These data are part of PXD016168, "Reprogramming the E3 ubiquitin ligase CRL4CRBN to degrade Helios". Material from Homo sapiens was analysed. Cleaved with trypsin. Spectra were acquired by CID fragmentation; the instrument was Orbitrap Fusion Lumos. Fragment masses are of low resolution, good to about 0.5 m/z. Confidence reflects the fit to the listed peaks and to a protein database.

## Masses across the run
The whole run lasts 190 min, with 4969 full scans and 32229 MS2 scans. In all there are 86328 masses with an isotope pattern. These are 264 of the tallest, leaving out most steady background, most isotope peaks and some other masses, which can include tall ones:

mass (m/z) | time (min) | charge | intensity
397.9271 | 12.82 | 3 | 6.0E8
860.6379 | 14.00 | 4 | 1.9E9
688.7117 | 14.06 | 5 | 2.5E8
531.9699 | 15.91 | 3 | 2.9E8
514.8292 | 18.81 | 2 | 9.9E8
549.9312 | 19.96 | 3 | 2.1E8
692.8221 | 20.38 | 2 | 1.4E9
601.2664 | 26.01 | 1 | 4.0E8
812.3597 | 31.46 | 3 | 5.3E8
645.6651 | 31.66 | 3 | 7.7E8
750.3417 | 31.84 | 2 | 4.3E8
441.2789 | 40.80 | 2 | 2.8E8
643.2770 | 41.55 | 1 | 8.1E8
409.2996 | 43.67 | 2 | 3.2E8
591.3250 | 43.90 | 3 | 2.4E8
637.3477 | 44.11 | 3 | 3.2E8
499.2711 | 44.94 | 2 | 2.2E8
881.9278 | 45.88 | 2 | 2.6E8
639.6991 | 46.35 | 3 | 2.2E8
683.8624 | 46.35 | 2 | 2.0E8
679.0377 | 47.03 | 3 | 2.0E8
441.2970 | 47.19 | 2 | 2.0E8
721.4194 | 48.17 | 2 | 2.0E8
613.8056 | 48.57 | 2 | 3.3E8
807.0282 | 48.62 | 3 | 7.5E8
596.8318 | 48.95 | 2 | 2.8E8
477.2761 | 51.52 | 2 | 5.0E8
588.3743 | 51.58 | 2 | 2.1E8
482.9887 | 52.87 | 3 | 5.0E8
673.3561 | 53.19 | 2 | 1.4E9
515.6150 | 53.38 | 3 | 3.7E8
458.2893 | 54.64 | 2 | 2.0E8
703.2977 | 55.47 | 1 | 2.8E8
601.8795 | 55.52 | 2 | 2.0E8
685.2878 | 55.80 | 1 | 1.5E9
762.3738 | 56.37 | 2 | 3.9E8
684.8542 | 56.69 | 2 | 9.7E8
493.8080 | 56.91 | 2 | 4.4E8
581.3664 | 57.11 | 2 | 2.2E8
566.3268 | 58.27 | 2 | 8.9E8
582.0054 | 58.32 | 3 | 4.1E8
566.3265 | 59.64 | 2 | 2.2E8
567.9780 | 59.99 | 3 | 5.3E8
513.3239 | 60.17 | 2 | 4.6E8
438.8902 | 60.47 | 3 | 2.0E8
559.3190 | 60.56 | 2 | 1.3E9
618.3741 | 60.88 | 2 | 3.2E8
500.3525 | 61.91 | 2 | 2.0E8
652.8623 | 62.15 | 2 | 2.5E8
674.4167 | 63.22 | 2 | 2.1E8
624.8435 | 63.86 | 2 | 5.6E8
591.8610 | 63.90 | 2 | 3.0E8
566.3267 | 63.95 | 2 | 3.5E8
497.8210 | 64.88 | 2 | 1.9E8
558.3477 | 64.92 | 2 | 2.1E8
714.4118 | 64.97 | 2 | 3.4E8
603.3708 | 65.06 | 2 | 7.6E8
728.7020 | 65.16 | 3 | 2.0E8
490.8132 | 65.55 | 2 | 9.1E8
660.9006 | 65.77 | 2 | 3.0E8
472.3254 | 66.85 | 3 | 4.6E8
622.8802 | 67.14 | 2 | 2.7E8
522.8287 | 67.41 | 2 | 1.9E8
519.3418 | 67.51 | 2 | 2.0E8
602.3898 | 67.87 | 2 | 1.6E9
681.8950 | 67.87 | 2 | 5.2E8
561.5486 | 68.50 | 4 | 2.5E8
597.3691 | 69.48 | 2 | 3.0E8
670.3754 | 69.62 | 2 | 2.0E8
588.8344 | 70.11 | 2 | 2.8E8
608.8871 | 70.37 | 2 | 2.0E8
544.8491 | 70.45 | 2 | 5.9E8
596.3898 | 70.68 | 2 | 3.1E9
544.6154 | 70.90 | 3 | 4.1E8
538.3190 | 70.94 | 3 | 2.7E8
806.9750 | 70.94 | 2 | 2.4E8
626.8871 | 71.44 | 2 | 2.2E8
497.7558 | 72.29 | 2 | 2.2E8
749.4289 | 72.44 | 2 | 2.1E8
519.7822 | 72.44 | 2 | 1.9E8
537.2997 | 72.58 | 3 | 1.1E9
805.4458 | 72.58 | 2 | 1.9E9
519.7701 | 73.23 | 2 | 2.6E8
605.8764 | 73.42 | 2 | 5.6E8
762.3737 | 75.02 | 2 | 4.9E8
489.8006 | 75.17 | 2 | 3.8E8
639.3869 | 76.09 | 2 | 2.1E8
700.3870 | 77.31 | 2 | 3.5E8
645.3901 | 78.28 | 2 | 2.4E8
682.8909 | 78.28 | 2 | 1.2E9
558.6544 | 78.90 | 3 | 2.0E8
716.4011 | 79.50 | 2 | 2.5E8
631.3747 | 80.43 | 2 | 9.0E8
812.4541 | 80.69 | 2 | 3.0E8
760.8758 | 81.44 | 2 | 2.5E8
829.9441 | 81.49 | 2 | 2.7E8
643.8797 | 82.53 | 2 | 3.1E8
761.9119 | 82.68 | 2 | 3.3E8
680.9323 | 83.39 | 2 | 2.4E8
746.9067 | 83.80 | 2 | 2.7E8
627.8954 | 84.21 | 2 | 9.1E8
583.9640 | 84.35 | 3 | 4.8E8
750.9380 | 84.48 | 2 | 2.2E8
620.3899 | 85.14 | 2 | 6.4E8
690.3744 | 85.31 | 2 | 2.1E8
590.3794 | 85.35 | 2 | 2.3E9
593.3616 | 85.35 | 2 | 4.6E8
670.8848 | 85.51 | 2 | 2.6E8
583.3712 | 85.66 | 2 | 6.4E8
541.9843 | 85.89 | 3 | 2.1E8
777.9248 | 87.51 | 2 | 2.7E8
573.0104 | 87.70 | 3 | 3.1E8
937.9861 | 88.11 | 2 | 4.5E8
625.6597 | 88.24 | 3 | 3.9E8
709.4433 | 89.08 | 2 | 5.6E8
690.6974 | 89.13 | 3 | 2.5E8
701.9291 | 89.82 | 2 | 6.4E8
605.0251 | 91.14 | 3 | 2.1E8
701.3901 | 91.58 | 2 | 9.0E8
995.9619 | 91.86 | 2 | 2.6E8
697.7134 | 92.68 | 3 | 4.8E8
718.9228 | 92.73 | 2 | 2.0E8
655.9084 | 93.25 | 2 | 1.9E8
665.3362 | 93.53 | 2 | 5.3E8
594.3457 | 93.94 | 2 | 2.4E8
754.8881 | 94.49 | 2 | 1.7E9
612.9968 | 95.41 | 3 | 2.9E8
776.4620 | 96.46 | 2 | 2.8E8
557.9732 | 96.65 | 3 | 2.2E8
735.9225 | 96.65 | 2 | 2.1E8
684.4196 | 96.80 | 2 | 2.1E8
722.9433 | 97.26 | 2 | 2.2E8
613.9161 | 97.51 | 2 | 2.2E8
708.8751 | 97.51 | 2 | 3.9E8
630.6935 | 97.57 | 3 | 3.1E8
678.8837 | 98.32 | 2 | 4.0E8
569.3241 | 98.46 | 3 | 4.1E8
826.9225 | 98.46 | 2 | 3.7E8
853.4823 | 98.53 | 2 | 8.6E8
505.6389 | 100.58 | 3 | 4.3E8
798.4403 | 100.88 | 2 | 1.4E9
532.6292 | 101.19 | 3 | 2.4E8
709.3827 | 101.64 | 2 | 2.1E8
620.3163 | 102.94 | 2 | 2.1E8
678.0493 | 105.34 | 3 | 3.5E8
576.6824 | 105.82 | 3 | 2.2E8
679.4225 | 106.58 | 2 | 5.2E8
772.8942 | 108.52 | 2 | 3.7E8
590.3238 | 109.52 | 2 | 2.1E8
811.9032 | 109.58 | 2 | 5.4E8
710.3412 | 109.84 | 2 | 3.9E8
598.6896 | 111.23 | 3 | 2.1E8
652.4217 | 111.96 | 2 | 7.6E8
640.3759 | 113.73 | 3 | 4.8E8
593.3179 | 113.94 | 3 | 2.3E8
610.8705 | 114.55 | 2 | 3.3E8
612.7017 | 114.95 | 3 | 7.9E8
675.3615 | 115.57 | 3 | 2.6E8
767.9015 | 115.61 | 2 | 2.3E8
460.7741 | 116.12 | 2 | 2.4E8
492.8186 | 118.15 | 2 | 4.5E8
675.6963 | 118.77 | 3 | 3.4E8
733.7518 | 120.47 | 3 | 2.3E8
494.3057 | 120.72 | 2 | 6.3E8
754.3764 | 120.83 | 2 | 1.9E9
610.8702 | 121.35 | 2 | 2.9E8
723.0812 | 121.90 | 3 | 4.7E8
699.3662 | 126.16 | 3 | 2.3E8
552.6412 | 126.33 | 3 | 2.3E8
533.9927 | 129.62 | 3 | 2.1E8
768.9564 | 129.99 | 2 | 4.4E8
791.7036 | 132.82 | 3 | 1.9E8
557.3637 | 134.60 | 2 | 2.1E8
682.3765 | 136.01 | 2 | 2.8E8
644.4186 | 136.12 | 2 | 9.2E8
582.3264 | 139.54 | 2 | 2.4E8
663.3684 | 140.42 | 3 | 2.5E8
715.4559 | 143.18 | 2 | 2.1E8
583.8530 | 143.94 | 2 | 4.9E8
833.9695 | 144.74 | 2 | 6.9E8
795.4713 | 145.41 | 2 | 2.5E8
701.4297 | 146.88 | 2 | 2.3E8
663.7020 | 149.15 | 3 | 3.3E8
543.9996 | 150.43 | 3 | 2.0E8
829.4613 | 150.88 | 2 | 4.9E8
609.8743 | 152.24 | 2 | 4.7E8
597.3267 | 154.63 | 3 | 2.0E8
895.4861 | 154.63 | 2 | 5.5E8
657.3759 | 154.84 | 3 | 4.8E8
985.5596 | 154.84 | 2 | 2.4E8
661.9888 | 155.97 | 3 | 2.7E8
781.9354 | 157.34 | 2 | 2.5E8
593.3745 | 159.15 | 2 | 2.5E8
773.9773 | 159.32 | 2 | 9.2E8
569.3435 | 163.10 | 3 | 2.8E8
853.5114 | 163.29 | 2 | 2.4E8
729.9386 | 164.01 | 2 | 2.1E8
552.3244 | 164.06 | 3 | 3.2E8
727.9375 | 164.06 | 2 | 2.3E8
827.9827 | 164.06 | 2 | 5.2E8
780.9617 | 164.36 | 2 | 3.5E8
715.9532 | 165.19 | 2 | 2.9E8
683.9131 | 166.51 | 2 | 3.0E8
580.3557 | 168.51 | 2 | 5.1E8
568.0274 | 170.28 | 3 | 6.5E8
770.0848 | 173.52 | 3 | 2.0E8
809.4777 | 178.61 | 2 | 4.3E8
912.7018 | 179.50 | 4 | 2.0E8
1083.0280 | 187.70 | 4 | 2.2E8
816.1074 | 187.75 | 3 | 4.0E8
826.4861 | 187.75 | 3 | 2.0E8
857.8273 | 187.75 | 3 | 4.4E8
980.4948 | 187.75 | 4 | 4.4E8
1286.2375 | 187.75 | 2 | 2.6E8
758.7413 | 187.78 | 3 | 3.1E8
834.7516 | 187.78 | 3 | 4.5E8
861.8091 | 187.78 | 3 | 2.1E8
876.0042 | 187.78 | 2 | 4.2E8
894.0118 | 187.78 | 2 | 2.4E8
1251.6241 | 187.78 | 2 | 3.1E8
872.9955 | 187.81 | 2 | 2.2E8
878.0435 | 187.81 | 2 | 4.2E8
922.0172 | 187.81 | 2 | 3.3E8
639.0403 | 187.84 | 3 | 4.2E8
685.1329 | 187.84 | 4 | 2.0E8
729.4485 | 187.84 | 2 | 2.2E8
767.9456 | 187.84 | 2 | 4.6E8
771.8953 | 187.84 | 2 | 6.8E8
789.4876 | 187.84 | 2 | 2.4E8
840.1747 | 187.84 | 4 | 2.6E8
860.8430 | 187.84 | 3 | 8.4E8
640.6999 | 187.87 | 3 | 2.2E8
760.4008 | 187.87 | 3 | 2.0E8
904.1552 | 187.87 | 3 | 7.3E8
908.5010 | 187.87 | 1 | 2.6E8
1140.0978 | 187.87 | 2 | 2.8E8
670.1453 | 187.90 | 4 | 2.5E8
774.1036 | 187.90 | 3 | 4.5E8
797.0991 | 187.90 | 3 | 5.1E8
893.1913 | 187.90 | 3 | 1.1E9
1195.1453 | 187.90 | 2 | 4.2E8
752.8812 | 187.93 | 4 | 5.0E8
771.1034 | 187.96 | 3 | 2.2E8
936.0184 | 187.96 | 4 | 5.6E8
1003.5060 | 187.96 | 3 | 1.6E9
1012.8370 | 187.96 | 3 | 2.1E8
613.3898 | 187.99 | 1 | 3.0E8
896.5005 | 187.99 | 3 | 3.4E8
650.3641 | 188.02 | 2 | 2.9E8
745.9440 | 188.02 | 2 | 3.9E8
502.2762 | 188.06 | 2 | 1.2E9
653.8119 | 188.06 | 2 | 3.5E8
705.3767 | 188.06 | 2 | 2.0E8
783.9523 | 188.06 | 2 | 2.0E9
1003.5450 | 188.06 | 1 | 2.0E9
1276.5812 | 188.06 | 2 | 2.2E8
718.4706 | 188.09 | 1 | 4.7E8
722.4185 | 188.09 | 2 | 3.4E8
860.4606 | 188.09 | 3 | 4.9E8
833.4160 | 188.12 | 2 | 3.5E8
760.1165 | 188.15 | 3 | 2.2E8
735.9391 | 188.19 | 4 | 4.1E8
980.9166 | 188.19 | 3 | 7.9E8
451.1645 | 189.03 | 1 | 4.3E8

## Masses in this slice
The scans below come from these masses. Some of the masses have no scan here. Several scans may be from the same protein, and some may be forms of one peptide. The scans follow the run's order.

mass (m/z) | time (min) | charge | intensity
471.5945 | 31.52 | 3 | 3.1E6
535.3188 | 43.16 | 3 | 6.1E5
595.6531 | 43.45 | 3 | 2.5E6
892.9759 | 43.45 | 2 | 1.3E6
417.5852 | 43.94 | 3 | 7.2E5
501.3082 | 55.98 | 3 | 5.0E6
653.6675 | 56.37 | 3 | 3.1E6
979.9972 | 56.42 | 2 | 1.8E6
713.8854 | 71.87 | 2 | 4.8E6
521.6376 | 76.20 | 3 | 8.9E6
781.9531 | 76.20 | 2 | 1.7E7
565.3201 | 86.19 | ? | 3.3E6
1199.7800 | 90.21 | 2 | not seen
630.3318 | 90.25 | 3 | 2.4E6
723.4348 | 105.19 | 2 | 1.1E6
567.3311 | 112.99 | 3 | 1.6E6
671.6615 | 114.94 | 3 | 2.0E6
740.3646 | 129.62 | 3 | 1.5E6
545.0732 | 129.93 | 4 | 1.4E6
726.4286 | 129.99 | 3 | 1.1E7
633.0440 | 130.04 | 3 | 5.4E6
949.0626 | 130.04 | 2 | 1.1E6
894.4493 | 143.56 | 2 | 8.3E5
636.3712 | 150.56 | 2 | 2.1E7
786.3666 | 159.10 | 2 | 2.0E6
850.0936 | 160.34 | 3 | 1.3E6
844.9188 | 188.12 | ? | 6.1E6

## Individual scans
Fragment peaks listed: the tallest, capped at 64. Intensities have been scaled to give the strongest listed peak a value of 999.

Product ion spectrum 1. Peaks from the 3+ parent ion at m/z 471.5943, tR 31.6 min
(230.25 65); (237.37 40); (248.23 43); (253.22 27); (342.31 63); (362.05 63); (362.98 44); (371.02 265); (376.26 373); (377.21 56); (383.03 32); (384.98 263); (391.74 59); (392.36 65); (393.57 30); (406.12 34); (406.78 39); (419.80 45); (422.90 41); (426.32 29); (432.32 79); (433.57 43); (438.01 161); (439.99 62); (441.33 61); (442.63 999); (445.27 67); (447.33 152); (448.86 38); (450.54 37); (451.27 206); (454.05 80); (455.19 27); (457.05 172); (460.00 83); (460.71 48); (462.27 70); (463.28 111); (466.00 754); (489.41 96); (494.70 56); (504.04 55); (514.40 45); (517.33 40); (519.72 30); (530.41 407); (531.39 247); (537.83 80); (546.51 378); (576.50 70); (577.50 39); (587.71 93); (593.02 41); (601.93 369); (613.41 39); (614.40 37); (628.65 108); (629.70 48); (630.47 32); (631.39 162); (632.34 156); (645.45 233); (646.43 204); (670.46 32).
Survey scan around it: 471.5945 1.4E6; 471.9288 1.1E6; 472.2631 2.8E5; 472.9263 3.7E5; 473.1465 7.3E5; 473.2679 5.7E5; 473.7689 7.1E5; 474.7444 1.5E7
Fragment matches: 376.26 y1, 530.41 y3, 645.45 y4, 391.74 y5^2, 631.39 b4, 384.98 b5^2, 442.63 y6^2 or b6^2, 466.00 parent-H2O^3, 377.21 y1 M+1
Candidates:
1) [+229.1629]-WGGTHDGPK[+229.1629]	95%
Source protein: Kinesin-like protein KIF18B (KIF18B, Q86Y91)

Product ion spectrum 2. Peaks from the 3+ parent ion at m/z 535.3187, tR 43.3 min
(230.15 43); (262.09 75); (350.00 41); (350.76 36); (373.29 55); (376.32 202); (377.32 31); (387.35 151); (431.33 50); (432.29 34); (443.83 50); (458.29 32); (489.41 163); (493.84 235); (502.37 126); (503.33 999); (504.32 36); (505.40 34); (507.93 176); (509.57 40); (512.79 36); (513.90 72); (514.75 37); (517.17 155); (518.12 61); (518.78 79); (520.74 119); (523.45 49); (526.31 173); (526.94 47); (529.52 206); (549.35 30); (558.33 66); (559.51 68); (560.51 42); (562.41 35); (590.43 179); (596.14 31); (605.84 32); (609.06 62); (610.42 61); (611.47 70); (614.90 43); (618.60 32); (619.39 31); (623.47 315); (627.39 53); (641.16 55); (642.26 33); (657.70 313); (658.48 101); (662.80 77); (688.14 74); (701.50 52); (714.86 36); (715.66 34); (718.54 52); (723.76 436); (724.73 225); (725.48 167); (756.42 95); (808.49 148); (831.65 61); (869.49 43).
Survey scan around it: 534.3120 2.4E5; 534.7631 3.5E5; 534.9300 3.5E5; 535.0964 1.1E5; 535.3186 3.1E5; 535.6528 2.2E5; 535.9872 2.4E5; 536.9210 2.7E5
Fragment matches: 376.32 y1, 489.41 y2, 590.43 y3, 718.54 y4, 831.65 y5, 623.47 y8^2, 387.35 b4^2, 507.93 b6^2, 756.42 b4-NH3, 529.52 parent-H2O^3, 377.32 y1 M+1
Candidates:
1) [+229.1629]-EREEIQTLK[+229.1629]	99%
Source protein: Centrosomal P4.1-associated protein (CPAP, Q9HC77)

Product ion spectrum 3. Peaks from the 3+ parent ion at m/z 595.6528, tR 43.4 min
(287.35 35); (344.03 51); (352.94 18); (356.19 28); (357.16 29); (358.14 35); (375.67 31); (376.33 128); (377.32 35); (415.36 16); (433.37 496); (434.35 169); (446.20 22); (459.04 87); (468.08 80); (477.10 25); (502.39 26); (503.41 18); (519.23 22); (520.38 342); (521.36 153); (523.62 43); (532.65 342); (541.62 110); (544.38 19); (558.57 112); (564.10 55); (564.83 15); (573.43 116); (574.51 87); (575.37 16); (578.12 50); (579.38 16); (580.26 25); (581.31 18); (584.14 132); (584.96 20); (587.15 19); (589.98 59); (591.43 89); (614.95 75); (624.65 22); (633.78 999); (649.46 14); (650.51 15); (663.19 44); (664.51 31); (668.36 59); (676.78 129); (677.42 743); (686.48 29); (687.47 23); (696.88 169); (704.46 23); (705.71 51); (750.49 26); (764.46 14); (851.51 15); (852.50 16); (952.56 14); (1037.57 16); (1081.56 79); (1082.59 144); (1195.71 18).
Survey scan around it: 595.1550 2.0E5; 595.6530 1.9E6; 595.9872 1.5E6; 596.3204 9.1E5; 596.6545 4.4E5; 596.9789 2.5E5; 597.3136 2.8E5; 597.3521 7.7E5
Fragment matches: 376.33 y1, 433.37 y2, 520.38 y3, 591.43 y4, 704.46 y5, 358.14 b1, 764.46 b4, 851.51 b5, 952.56 b6, 1081.56 b7, 541.62 b7^2, 633.78 b9^2, 676.78 b10^2, 573.43 y4-H2O, 686.48 y5-H2O, 459.04 y7-H2O^2, 532.65 b7-H2O^2, 468.08 y7^2 or b6-H2O^2, 377.32 y1 M+1, 434.35 y2 M+1
Candidates:
1) [+229.1629]-QYQDSTEIASGK[+229.1629]	99%
Source protein: Centrosomal protein of 120 kDa (CEP120, Q8N960)

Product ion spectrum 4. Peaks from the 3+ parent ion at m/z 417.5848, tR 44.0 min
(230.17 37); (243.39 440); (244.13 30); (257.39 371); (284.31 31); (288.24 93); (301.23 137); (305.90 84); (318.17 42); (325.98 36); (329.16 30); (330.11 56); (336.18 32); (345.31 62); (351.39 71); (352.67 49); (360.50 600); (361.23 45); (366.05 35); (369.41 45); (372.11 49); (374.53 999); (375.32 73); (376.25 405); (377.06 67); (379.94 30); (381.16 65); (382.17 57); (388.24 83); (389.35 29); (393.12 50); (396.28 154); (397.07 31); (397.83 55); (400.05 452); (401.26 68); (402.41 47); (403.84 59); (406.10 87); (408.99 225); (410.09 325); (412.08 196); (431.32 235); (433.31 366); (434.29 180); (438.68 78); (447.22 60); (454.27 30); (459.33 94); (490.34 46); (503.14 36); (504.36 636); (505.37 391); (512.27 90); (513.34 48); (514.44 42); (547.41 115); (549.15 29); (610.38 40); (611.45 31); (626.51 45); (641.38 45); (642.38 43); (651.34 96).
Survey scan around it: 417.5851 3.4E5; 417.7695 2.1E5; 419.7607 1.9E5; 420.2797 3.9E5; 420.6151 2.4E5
Fragment matches: 376.25 y1, 433.31 y2, 504.36 y3, 641.38 y4, 610.38 b3, 305.90 b3^2, 374.53 b4^2, 410.09 b5^2, 388.24 a1, 377.06 y1 M+1
Candidates:
1) [+229.1629]-WPPHAGK[+229.1629]	90%
Source protein: Lipopolysaccharide-responsive and beige-like anchor protein (LRBA, P50851)

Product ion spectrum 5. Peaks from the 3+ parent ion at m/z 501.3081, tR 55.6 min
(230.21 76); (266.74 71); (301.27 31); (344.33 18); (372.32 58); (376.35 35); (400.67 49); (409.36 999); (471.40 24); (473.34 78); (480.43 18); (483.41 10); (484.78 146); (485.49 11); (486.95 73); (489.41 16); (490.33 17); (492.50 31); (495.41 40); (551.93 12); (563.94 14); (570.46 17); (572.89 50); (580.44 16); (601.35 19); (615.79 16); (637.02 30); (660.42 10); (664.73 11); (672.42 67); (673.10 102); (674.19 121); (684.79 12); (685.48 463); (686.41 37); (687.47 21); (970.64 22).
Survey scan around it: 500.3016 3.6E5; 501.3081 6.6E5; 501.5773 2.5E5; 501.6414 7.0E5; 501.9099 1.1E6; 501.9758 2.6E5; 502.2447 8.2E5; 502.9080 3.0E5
Fragment matches: 376.35 y1, 266.74 y2^2, 409.36 y5^2, 301.27 b1, 471.40 b3, 570.46 b4, 685.48 b5, 970.64 b8, 372.32 a2, 495.41 parent-H2O^3, 686.41 b5 M+1
Candidates:
1) [+229.1629]-AVAVDLGN[+0.9840]RK[+229.1629]	98%
Source protein: Polyribonucleotide nucleotidyltransferase 1, mitochondrial (PNPT1, Q8TCS8)

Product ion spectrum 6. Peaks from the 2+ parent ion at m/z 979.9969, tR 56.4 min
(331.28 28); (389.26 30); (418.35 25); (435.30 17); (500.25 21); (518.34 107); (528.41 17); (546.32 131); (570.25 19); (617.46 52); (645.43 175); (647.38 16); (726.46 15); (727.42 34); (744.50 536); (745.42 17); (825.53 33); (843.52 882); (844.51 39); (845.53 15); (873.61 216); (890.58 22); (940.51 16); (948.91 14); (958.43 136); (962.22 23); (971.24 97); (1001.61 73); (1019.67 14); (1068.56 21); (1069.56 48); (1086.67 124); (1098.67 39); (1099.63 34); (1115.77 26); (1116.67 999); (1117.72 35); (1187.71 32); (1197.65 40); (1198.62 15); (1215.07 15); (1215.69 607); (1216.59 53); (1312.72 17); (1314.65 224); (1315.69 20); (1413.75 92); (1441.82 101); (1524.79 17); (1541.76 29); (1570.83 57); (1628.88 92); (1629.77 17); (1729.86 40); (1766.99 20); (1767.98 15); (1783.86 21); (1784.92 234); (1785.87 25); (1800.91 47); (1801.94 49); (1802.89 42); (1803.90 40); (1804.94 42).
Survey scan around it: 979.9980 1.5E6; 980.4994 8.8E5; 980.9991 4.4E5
Fragment matches: 389.26 y3, 647.38 y5, 843.52 y7, 958.43 y8, 1086.67 y9, 1314.65 y11, 1413.75 y12, 1541.76 y13, 1628.88 y14, 331.28 b1, 418.35 b2, 546.32 b3, 645.43 b4, 873.61 b6, 1001.61 b7, 1116.67 b8, 1312.72 b10, 1441.82 b11, 1570.83 b12, 1784.92 b14, 500.25 y4-H2O, 825.53 y7-H2O, 940.51 y8-H2O, 1068.56 y9-H2O, 1069.56 y9-NH3, 1524.79 y13-NH3, 528.41 b3-H2O, 1098.67 b8-H2O, 1766.99 b14-H2O, 617.46 a4, 1187.71 a9, 518.34 y4 or a3, 744.50 b5 or y6, 1215.69 y10 or b9, 971.24 parent-H2O^2, 844.51 y7 M+1, 1117.72 b8 M+1, 1315.69 y11 M+1, 1629.77 y14 M+1, 1785.87 b14 M+1
Candidates:
1) [+229.1629]-TSQVVEQDVPEEVDR	99%
Source protein: Zinc fingers and homeoboxes protein 2 (ZHX2, Q9Y6X8)

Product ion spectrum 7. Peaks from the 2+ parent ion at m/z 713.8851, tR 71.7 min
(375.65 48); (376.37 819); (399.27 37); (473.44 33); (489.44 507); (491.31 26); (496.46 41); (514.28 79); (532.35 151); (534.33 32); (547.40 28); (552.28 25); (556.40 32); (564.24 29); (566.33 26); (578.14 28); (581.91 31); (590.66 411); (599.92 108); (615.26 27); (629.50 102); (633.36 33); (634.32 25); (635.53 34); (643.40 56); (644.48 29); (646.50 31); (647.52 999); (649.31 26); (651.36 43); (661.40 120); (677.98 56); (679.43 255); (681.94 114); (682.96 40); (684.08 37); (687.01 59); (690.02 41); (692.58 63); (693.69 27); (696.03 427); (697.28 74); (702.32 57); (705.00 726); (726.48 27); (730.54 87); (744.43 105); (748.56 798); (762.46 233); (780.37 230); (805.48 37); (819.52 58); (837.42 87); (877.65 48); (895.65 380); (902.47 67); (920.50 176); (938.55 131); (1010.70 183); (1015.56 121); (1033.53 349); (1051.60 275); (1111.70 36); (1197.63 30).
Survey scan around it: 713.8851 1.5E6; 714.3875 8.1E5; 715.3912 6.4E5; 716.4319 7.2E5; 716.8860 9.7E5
Fragment matches: 376.37 y1, 489.44 y2, 590.66 y3, 647.52 y4, 748.56 y5, 895.65 y6, 1010.70 y7, 1111.70 y8, 556.40 y8^2, 599.92 y9^2, 532.35 b5, 679.43 b6, 780.37 b7, 837.42 b8, 938.55 b9, 1051.60 b10, 629.50 y4-H2O, 730.54 y5-H2O, 877.65 y6-H2O, 399.27 b4-H2O, 514.28 b5-H2O, 661.40 b6-H2O, 762.46 b7-H2O, 819.52 b8-H2O, 920.50 b9-H2O, 1033.53 b10-H2O, 651.36 a6, 705.00 parent-H2O^2
Candidates:
1) LDSTDFTGTIK[+229.1629]	99%
Source protein: Transferrin receptor protein 1 (TFRC, P02786)

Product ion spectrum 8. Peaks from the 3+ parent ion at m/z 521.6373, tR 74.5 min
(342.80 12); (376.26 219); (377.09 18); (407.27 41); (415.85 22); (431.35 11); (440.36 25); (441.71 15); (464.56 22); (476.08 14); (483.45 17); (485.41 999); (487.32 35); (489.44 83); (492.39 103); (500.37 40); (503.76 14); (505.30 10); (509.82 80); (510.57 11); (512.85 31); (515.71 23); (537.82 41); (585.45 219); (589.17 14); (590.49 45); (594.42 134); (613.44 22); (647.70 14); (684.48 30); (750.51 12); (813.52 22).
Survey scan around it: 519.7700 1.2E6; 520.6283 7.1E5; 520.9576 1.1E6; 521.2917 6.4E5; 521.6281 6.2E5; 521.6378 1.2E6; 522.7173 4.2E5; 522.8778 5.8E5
Fragment matches: 376.26 y1, 489.44 y2, 590.49 y3, 440.36 y5^2, 613.44 b4, 684.48 b5, 813.52 b6, 407.27 b6^2, 487.32 b7^2, 537.82 b8^2, 594.42 b9^2, 585.45 a4 or b9-H2O^2, 515.71 parent-H2O^3, 377.09 y1 M+1
Candidates:
1) [+229.1629]-ANVVAEC[+57.0215]TLK[+229.1629]	99%
Source protein: Lymphoid enhancer-binding factor 1 (LEF1, Q9UJU2)

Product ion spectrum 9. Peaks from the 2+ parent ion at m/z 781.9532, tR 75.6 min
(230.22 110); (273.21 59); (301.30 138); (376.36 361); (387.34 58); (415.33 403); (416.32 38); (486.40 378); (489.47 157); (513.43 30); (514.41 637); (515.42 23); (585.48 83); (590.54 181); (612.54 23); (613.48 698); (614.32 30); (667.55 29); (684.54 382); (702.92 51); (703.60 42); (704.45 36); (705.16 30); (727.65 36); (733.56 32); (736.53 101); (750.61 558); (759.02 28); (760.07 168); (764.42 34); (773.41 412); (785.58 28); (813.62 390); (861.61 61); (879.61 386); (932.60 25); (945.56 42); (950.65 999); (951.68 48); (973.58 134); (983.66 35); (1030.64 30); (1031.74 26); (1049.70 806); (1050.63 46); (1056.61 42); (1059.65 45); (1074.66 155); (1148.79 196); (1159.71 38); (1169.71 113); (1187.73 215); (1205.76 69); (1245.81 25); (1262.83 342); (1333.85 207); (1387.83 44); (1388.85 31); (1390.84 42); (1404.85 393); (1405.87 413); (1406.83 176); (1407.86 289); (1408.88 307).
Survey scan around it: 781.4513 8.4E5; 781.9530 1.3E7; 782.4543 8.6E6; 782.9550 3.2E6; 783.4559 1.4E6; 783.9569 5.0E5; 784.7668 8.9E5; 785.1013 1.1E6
The same neutral mass as scan 8, at another charge. Shared peaks include scan 8's b4, b5, b6, y1, y2 and y3.
Fragment matches: 376.36 y1, 489.47 y2, 590.54 y3, 750.61 y4, 879.61 y5, 950.65 y6, 1049.70 y7, 1148.79 y8, 1262.83 y9, 301.30 b1, 415.33 b2, 514.41 b3, 613.48 b4, 684.54 b5, 813.62 b6, 973.58 b7, 1074.66 b8, 1187.73 b9, 733.56 y4-NH3, 861.61 y5-H2O, 932.60 y6-H2O, 1245.81 y9-NH3, 667.55 b5-NH3, 1056.61 b8-H2O, 1169.71 b9-H2O, 273.21 a1, 387.34 a2, 486.40 a3, 585.48 a4, 785.58 a6, 945.56 a7, 1159.71 a9, 773.41 parent-H2O^2, 416.32 b2 M+1, 515.42 b3 M+1, 614.32 b4 M+1, 951.68 y6 M+1, 1050.63 y7 M+1
Candidates:
1) [+229.1629]-ANVVAEC[+57.0215]TLK[+229.1629]	99%
Source protein: Lymphoid enhancer-binding factor 1 (LEF1, Q9UJU2)

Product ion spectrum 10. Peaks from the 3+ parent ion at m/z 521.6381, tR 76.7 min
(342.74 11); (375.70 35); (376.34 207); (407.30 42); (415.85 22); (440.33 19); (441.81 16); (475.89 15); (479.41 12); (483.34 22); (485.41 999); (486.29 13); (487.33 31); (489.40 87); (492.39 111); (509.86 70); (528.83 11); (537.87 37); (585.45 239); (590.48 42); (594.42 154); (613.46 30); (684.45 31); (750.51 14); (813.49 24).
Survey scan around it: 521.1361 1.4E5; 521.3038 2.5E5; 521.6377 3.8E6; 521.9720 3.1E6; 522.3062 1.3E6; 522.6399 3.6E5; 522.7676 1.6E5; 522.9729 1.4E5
Same neutral mass as scan 9, in a different charge state. Shared peaks include that scan's b4, b5, b6, y1, y2, y3 and y4.
Fragment matches: 376.34 y1, 489.40 y2, 590.48 y3, 750.51 y4, 375.70 y4^2, 613.46 b4, 684.45 b5, 813.49 b6, 407.30 b6^2, 487.33 b7^2, 537.87 b8^2, 594.42 b9^2, 585.45 a4 or b9-H2O^2
Candidates:
1) [+229.1629]-ANVVAEC[+57.0215]TLK[+229.1629]	99%
Source protein: Lymphoid enhancer-binding factor 1 (LEF1, Q9UJU2)

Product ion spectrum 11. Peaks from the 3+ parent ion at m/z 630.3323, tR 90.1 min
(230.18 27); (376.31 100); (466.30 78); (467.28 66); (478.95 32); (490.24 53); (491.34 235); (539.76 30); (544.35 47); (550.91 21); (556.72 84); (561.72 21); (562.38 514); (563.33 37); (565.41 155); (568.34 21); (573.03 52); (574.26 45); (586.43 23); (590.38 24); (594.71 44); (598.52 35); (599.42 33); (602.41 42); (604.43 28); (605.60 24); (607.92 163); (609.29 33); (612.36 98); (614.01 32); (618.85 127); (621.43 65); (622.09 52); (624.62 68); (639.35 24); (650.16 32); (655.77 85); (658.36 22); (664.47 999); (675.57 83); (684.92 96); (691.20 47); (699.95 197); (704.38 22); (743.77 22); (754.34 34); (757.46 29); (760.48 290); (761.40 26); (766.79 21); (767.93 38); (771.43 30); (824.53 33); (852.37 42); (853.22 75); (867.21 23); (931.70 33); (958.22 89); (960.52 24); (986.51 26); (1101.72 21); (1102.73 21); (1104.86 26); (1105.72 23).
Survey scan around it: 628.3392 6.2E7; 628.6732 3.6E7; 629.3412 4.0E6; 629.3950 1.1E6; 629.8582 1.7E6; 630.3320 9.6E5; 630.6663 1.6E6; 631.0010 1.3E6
Fragment matches: 376.31 y1, 491.34 y2, 562.38 y3, 675.57 y4, 565.41 y8^2, 760.48 b4, 986.51 b6, 550.91 b7^2, 607.92 b8^2, 664.47 b9^2, 699.95 b10^2, 757.46 b11^2, 544.35 y3-H2O, 655.77 b9-H2O^2 or b9-NH3^2, 563.33 y3 M+1, 761.40 b4 M+1
Candidates:
1) [+229.1629]-DTQWPENNLADK[+229.1629]	99%
Source protein: Centrosome-associated protein ALMS1 (ALMS1, Q8TCU4)

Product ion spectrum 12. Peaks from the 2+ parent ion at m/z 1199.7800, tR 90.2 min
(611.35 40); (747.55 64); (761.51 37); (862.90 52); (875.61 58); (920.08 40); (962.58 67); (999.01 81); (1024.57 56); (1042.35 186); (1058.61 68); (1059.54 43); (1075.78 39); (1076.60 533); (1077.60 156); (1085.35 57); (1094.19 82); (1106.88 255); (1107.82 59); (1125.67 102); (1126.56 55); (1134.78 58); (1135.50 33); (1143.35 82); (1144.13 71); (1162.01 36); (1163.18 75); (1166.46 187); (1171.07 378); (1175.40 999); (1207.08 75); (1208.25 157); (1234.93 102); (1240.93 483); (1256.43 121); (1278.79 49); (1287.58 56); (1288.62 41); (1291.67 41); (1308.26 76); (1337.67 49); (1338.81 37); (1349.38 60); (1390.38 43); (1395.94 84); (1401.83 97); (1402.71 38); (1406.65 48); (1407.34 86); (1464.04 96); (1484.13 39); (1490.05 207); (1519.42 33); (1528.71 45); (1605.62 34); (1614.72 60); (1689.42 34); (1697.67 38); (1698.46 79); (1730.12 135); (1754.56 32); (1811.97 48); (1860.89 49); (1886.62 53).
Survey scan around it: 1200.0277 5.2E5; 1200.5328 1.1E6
Fragment matches: no ion series assigned
Candidates: not identified

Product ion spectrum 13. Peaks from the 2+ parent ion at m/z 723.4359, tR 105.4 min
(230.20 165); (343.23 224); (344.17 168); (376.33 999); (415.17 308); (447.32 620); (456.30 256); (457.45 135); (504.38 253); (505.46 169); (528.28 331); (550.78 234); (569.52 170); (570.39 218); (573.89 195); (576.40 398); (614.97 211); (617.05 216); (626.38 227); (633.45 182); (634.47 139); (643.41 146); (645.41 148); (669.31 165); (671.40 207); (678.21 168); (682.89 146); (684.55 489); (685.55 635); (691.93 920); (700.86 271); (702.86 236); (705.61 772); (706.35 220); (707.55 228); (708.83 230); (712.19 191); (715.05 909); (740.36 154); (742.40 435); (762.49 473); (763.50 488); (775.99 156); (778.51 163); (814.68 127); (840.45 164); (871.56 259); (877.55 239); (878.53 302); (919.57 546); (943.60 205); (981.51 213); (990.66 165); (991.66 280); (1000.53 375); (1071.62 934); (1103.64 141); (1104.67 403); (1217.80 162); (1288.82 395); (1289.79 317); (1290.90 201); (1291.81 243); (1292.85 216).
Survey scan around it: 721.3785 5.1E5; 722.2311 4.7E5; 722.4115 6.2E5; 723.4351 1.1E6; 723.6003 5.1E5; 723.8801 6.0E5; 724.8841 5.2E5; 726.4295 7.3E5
Fragment matches: 376.33 y1, 504.38 y2, 633.45 y3, 762.49 y4, 877.55 y5, 990.66 y6, 1103.64 y7, 343.23 b1, 456.30 b2, 569.52 b3, 684.55 b4
Candidates:
1) [+229.1629]-LLLDQ[+0.9840]EQK[+229.1629]	65%
2) [+229.1629]-LLLDQEQ[+0.9840]K[+229.1629]	35%
Source protein: DnaJ homolog subfamily C member 8 (DNAJC8, O75937)

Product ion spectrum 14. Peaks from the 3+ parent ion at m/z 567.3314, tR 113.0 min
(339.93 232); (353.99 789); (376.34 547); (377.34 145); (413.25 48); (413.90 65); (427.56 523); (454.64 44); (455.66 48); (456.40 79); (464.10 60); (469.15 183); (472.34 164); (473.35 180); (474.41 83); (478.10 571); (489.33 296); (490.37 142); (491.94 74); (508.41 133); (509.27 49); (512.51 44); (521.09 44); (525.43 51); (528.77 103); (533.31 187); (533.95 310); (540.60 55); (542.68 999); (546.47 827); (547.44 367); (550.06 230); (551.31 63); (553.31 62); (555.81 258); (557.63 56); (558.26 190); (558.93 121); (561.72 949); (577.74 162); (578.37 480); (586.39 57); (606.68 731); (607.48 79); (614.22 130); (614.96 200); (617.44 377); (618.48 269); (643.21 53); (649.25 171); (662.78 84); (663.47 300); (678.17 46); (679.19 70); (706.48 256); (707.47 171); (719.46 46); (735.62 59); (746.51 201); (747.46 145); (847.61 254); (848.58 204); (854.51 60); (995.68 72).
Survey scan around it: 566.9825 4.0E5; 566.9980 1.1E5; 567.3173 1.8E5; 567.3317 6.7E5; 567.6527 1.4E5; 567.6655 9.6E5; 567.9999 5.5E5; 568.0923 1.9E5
Fragment matches: 376.34 y1, 489.33 y2, 546.47 y3, 617.44 y4, 746.51 y5, 847.61 y6, 614.96 y9^2, 472.34 b2, 706.48 b4, 353.99 b4^2, 427.56 b5^2, 478.10 b6^2, 542.68 b7^2, 577.74 b8^2, 606.68 b9^2, 551.31 b3-H2O, 533.31 b7-H2O^2, 561.72 parent-H2O^3, 377.34 y1 M+1, 547.44 y3 M+1
Candidates:
1) [+229.1629]-ELPHFTEAGLK[+229.1629]	99%
Source protein: Centrosome-associated protein ALMS1 (ALMS1, Q8TCU4)

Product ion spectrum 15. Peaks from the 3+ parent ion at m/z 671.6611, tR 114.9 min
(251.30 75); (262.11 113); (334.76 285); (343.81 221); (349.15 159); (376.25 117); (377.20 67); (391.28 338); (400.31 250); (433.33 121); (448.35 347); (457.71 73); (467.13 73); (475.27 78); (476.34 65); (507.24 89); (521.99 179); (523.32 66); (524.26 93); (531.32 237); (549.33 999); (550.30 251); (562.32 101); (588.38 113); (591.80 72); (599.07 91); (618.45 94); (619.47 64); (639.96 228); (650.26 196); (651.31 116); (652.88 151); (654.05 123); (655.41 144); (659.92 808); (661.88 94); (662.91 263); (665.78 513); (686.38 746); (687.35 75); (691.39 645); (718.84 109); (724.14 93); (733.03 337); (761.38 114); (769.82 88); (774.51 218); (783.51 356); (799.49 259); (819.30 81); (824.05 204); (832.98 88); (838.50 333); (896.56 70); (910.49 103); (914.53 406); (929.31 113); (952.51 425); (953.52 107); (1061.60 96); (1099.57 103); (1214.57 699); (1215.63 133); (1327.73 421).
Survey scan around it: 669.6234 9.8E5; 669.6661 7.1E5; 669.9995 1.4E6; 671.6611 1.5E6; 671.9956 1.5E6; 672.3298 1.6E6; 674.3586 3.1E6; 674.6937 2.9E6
Fragment matches: 262.11 y2, 349.15 y3, 448.35 y4, 549.33 y5, 686.38 y6, 343.81 y6^2, 799.49 y7, 400.31 y7^2, 914.53 y8, 457.71 y8^2, 1061.60 y9, 588.38 y10^2, 661.88 y11^2, 769.82 y13^2, 475.27 b2, 562.32 b3, 691.39 b4, 838.50 b5, 952.51 b6, 1099.57 b7, 1214.57 b8, 1327.73 b9, 733.03 b10^2, 783.51 b11^2, 832.98 b12^2, 391.28 y7-H2O^2, 896.56 y8-H2O, 652.88 y11-H2O^2, 655.41 b9-H2O^2, 724.14 b10-H2O^2, 774.51 b11-H2O^2, 824.05 b12-H2O^2, 531.32 y9^2 or y5-H2O, 665.78 parent-H2O^3, 687.35 y6 M+1, 953.52 b6 M+1, 1215.63 b8 M+1
Candidates:
1) [+229.1629]-MNSEFNFDLHTVSSR	99%
Source protein: Centrosome-associated protein ALMS1 (ALMS1, Q8TCU4)

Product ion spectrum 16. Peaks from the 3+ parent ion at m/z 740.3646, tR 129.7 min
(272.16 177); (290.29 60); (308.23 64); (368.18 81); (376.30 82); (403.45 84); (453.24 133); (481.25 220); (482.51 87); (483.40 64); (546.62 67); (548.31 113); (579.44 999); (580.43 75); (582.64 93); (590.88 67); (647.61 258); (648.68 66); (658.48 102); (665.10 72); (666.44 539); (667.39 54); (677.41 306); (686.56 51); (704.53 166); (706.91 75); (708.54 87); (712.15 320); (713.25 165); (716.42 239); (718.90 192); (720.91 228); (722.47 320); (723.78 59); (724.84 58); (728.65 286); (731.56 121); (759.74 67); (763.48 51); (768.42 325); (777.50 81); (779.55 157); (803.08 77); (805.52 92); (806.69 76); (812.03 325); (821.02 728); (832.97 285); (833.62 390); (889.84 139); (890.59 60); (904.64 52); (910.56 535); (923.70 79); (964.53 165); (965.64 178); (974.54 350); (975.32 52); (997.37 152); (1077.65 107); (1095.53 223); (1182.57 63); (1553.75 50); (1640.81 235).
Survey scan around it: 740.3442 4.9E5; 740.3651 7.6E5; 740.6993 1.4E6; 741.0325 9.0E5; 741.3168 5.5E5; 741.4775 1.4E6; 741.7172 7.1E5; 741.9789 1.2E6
Fragment matches: 272.16 y2, 482.51 y4, 579.44 y5, 290.29 y5^2, 666.44 y6, 779.55 y7, 923.70 y9, 704.53 b4, 964.53 b6, 1095.53 b7, 548.31 b7^2, 1182.57 b8, 677.41 b10^2, 720.91 b11^2, 1553.75 b12, 777.50 b12^2, 1640.81 b13, 821.02 b13^2, 974.54 b16^2, 453.24 y9-H2O^2, 712.15 b11-H2O^2, 768.42 b12-H2O^2, 812.03 b13-H2O^2, 965.64 b16-H2O^2, 580.43 y5 M+1, 667.39 y6 M+1
Candidates:
1) [+229.1629]-MNNDPYMSNGSLSPPIPR	99%
Source protein: Lymphoid enhancer-binding factor 1 (LEF1, Q9UJU2)

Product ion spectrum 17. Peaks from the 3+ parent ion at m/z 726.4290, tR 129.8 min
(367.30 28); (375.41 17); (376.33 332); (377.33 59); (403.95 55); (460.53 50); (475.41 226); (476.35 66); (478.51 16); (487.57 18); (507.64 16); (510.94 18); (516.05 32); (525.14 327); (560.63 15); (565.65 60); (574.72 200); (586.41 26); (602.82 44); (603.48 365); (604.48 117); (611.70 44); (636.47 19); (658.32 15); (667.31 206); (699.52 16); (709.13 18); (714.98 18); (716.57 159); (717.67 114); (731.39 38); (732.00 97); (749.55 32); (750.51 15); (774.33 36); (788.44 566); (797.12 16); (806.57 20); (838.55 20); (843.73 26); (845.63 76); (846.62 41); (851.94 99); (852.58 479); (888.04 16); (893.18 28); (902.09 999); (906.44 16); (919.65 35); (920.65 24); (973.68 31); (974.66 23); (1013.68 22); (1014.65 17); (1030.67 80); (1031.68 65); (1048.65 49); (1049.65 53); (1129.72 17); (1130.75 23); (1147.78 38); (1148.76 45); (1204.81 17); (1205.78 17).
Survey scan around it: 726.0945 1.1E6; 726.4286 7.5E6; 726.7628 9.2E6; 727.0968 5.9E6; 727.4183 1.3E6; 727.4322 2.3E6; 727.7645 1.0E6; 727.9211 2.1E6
Fragment matches: 376.33 y1, 475.41 y2, 603.48 y3, 716.57 y4, 845.63 y5, 973.68 y6, 367.30 b1, 636.47 b4, 749.55 b5, 806.57 b6, 403.95 b6^2, 919.65 b7, 460.53 b7^2, 1048.65 b8, 525.14 b8^2, 1147.78 b9, 574.72 b9^2, 602.82 b10^2, 667.31 b11^2, 851.94 b14^2, 586.41 y3-NH3, 1013.68 y7-NH3, 788.44 b13^2 or b6-H2O, 377.33 y1 M+1, 476.35 y2 M+1, 604.48 y3 M+1, 750.51 b5 M+1, 846.62 y5 M+1, 920.65 b7 M+1, 974.66 y6 M+1, 1014.65 y7-NH3 M+1
Candidates:
1) [+229.1629]-HPTALGLEVGQEIQVK[+229.1629]	99%
Source protein: Polyribonucleotide nucleotidyltransferase 1, mitochondrial (PNPT1, Q8TCS8)

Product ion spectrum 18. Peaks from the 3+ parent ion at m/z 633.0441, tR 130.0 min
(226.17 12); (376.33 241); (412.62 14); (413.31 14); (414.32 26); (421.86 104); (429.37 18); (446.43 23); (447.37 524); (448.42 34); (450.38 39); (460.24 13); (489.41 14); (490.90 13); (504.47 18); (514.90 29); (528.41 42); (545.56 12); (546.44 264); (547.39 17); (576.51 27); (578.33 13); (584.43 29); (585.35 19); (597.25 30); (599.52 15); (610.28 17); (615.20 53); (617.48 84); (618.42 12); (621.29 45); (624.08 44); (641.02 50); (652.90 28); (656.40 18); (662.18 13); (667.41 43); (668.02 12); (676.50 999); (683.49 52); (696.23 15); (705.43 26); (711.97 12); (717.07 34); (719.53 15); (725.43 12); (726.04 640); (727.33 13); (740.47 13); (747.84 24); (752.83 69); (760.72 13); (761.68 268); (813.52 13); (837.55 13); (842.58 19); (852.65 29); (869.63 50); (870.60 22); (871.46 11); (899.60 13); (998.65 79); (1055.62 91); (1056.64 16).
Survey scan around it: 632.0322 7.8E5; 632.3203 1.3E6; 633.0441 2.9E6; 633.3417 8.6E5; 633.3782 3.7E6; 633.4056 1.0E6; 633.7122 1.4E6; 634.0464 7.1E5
Fragment matches: 376.33 y1, 447.37 y2, 546.44 y3, 617.48 y4, 421.86 y6^2, 899.60 y7, 450.38 y7^2, 514.90 y8^2, 584.43 b3, 683.49 b4, 869.63 b6, 998.65 b7, 1055.62 b8, 641.02 b10^2, 676.50 b11^2, 726.04 b12^2, 761.68 b13^2, 852.65 b6-NH3, 667.41 b11-H2O^2, 717.07 b12-H2O^2, 448.42 y2 M+1, 547.39 y3 M+1, 618.42 y4 M+1, 870.60 b6 M+1, 1056.64 b8 M+1
Candidates:
1) [+229.1629]-LLQVGEEGPQAVAK[+229.1629]	99%
Source protein: Separin (ESPL1, Q14674)

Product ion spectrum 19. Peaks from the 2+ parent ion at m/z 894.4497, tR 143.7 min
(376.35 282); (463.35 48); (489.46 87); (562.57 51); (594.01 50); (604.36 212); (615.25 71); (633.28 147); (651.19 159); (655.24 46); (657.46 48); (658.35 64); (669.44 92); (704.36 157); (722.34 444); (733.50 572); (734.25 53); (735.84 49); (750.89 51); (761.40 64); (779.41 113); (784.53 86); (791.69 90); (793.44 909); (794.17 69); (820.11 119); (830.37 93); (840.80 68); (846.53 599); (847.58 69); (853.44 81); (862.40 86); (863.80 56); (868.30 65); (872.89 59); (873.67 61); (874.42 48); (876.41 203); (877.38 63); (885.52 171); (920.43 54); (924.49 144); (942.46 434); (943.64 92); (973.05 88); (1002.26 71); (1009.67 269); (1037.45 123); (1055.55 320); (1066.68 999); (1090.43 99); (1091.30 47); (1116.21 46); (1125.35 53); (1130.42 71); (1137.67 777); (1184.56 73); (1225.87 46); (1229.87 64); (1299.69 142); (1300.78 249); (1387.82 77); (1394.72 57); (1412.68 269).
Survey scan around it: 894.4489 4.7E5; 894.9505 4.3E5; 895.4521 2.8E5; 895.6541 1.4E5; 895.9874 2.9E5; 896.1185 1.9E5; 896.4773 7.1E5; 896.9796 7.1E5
Fragment matches: 376.35 y1, 489.46 y2, 604.36 y3, 733.50 y4, 846.53 y5, 1009.67 y6, 1066.68 y7, 1137.67 y8, 1300.78 y9, 1387.82 y10, 793.44 y12^2, 722.34 b7, 779.41 b8, 942.46 b9, 1055.55 b10, 1184.56 b11, 1299.69 b12, 1412.68 b13, 784.53 y12-H2O^2, 633.28 b6-H2O, 704.36 b7-H2O, 761.40 b8-H2O, 924.49 b9-H2O, 1037.45 b10-H2O, 1394.72 b13-H2O, 651.19 b6 or y9^2, 885.52 parent-H2O^2, 847.58 y5 M+1, 943.64 b9 M+1
Candidates:
1) SDPTSYAGYIEDLK[+229.1629]	99%
Source protein: Sodium/potassium-transporting ATPase subunit beta-3 (ATP1B3, P54709)

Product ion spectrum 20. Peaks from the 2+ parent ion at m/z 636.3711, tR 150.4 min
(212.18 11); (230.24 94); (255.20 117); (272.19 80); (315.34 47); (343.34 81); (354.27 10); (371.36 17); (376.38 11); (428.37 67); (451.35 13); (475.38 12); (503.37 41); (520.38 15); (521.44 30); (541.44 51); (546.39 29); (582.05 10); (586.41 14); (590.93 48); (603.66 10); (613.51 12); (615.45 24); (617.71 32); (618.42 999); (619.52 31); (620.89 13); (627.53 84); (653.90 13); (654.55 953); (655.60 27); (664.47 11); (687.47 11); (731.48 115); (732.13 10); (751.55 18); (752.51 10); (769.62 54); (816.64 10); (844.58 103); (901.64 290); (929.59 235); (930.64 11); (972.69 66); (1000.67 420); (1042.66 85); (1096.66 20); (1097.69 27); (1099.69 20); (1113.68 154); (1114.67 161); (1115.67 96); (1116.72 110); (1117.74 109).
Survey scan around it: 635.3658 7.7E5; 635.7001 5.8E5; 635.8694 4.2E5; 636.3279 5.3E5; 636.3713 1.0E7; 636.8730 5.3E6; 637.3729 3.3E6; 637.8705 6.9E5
Fragment matches: 272.19 y2, 371.36 y3, 428.37 y4, 541.44 y5, 654.55 y6, 769.62 y7, 929.59 y8, 343.34 b1, 503.37 b2, 618.42 b3, 731.48 b4, 844.58 b5, 901.64 b6, 1000.67 b7, 1097.69 b8, 255.20 y2-NH3, 315.34 a1, 972.69 a7, 627.53 parent-H2O^2, 619.52 b3 M+1, 655.60 y6 M+1, 930.64 y8 M+1
Candidates:
1) [+229.1629]-LC[+57.0215]DLLGVPR	99%
Source protein: Tubulin-specific chaperone D (TBCD, Q9BTW9)

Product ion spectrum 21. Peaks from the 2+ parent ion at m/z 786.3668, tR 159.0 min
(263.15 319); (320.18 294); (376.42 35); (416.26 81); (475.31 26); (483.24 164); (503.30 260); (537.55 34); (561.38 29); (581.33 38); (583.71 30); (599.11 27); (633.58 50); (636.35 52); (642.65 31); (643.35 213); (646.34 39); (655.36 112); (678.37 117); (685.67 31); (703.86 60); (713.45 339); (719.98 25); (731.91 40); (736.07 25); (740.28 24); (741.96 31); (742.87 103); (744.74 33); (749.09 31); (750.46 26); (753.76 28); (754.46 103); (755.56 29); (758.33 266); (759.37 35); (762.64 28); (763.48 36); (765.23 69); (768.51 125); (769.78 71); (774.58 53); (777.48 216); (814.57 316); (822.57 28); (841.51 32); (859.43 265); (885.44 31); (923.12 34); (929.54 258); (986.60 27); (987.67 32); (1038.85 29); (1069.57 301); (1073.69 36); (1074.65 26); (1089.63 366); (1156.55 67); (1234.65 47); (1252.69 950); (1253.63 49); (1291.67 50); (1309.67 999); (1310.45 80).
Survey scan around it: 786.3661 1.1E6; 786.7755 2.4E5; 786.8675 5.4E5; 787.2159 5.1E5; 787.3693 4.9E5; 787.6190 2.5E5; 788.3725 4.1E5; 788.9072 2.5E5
Fragment matches: 263.15 y2, 320.18 y3, 483.24 y4, 643.35 y5, 758.33 y6, 859.43 y7, 1069.57 y9, 1156.55 y10, 416.26 b2, 503.30 b3, 713.45 b5, 814.57 b6, 929.54 b7, 1089.63 b8, 1252.69 b9, 1309.67 b10, 740.28 y6-H2O, 1234.65 b9-H2O, 1291.67 b10-H2O, 475.31 a3, 777.48 parent-H2O^2, 759.37 y6 M+1, 1253.63 b9 M+1
Candidates:
1) [+229.1629]-GESPLTDC[+57.0215]YGPF	99%
Source protein: Elongation factor-like GTPase 1 (EFL1, Q7Z2Z2)

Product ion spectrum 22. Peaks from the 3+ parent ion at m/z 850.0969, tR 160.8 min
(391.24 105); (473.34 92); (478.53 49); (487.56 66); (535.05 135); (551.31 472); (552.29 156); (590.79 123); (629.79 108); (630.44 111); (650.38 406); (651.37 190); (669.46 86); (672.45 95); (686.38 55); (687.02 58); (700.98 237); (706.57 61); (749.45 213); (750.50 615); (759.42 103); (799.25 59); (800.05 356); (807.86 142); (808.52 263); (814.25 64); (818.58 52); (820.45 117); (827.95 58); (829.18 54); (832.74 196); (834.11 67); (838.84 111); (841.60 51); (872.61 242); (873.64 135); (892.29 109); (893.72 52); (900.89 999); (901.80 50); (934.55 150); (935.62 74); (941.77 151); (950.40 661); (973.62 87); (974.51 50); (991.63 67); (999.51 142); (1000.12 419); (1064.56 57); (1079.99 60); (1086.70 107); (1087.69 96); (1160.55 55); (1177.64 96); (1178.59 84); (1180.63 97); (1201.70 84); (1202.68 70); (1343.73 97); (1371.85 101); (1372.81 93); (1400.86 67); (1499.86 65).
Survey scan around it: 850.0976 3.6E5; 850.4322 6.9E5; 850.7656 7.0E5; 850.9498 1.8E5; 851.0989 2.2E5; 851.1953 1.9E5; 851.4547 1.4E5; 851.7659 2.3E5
Fragment matches: 391.24 y3, 551.31 y4, 650.38 y5, 749.45 y6, 820.45 y7, 934.55 y8, 1177.64 y10, 838.84 y15^2, 759.42 b5, 872.61 b6, 973.62 b7, 1086.70 b8, 1201.70 b9, 629.79 b10^2, 1371.85 b11, 686.38 b11^2, 807.86 b13^2, 900.89 b15^2, 950.40 b16^2, 999.51 b17^2, 1160.55 y10-NH3, 552.29 y4 M+1, 651.37 y5 M+1, 873.64 b6 M+1, 935.62 y8 M+1, 974.51 b7 M+1, 1178.59 y10 M+1, 1202.68 b9 M+1, 1372.81 b11 M+1
Candidates:
1) [+229.1629]-VESDVITLDGLNENAVVC[+57.0215]SER	99%
Source protein: Centrosome-associated protein ALMS1 (ALMS1, Q8TCU4)

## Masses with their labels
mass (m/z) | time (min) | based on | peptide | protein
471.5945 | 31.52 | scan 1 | [+229.1629]-WGGTHDGPK[+229.1629] | KIF18B
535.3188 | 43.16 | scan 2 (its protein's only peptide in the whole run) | [+229.1629]-EREEIQTLK[+229.1629] | CPAP (rests on one peptide)
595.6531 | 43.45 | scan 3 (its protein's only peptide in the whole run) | [+229.1629]-QYQDSTEIASGK[+229.1629] | CEP120 (rests on one peptide)
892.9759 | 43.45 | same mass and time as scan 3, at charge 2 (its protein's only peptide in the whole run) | [+229.1629]-QYQDSTEIASGK[+229.1629] | CEP120 (rests on one peptide)
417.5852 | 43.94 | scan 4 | [+229.1629]-WPPHAGK[+229.1629] | LRBA
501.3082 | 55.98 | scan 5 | [+229.1629]-AVAVDLGN[+0.9840]RK[+229.1629] | PNPT1
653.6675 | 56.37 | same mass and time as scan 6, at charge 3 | [+229.1629]-TSQVVEQDVPEEVDR | ZHX2
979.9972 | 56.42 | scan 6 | [+229.1629]-TSQVVEQDVPEEVDR | ZHX2
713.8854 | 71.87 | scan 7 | LDSTDFTGTIK[+229.1629] | TFRC
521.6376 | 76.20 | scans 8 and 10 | [+229.1629]-ANVVAEC[+57.0215]TLK[+229.1629] | LEF1
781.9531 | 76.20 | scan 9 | [+229.1629]-ANVVAEC[+57.0215]TLK[+229.1629] | LEF1
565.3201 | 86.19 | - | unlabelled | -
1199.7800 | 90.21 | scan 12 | unlabelled | -
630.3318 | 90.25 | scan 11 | [+229.1629]-DTQWPENNLADK[+229.1629] | ALMS1
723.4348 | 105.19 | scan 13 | [+229.1629]-LLLDQ[+0.9840]EQK[+229.1629] (site uncertain) | DNAJC8
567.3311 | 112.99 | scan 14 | [+229.1629]-ELPHFTEAGLK[+229.1629] | ALMS1
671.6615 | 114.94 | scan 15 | [+229.1629]-MNSEFNFDLHTVSSR | ALMS1
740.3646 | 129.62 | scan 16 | [+229.1629]-MNNDPYMSNGSLSPPIPR | LEF1
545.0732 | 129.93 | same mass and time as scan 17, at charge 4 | [+229.1629]-HPTALGLEVGQEIQVK[+229.1629] | PNPT1
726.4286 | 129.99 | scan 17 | [+229.1629]-HPTALGLEVGQEIQVK[+229.1629] | PNPT1
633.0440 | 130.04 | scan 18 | [+229.1629]-LLQVGEEGPQAVAK[+229.1629] | ESPL1
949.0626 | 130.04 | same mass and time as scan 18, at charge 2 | [+229.1629]-LLQVGEEGPQAVAK[+229.1629] | ESPL1
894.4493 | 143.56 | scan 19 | SDPTSYAGYIEDLK[+229.1629] | ATP1B3
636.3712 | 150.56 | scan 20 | [+229.1629]-LC[+57.0215]DLLGVPR | TBCD
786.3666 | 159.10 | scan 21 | [+229.1629]-GESPLTDC[+57.0215]YGPF | EFL1
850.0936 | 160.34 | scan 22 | [+229.1629]-VESDVITLDGLNENAVVC[+57.0215]SER | ALMS1
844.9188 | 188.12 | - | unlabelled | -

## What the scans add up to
- Scans 5 and 17: 2 peptides of Polyribonucleotide nucleotidyltransferase 1, mitochondrial (PNPT1, Q8TCS8). These scans cover residues 46-55 and 719-734 of its 783 residues.
- Scans 8, 9, 10 and 16: 2 peptides of Lymphoid enhancer-binding factor 1 (LEF1, Q9UJU2). These scans cover residues 120-137 and 315-324 of its 399 residues.
- Scans 11, 14, 15 and 22: 4 peptides of Centrosome-associated protein ALMS1 (ALMS1, Q8TCU4). These scans cover residues 353-364, 419-439, 1819-1829 and 3079-3093 of its 4168 residues.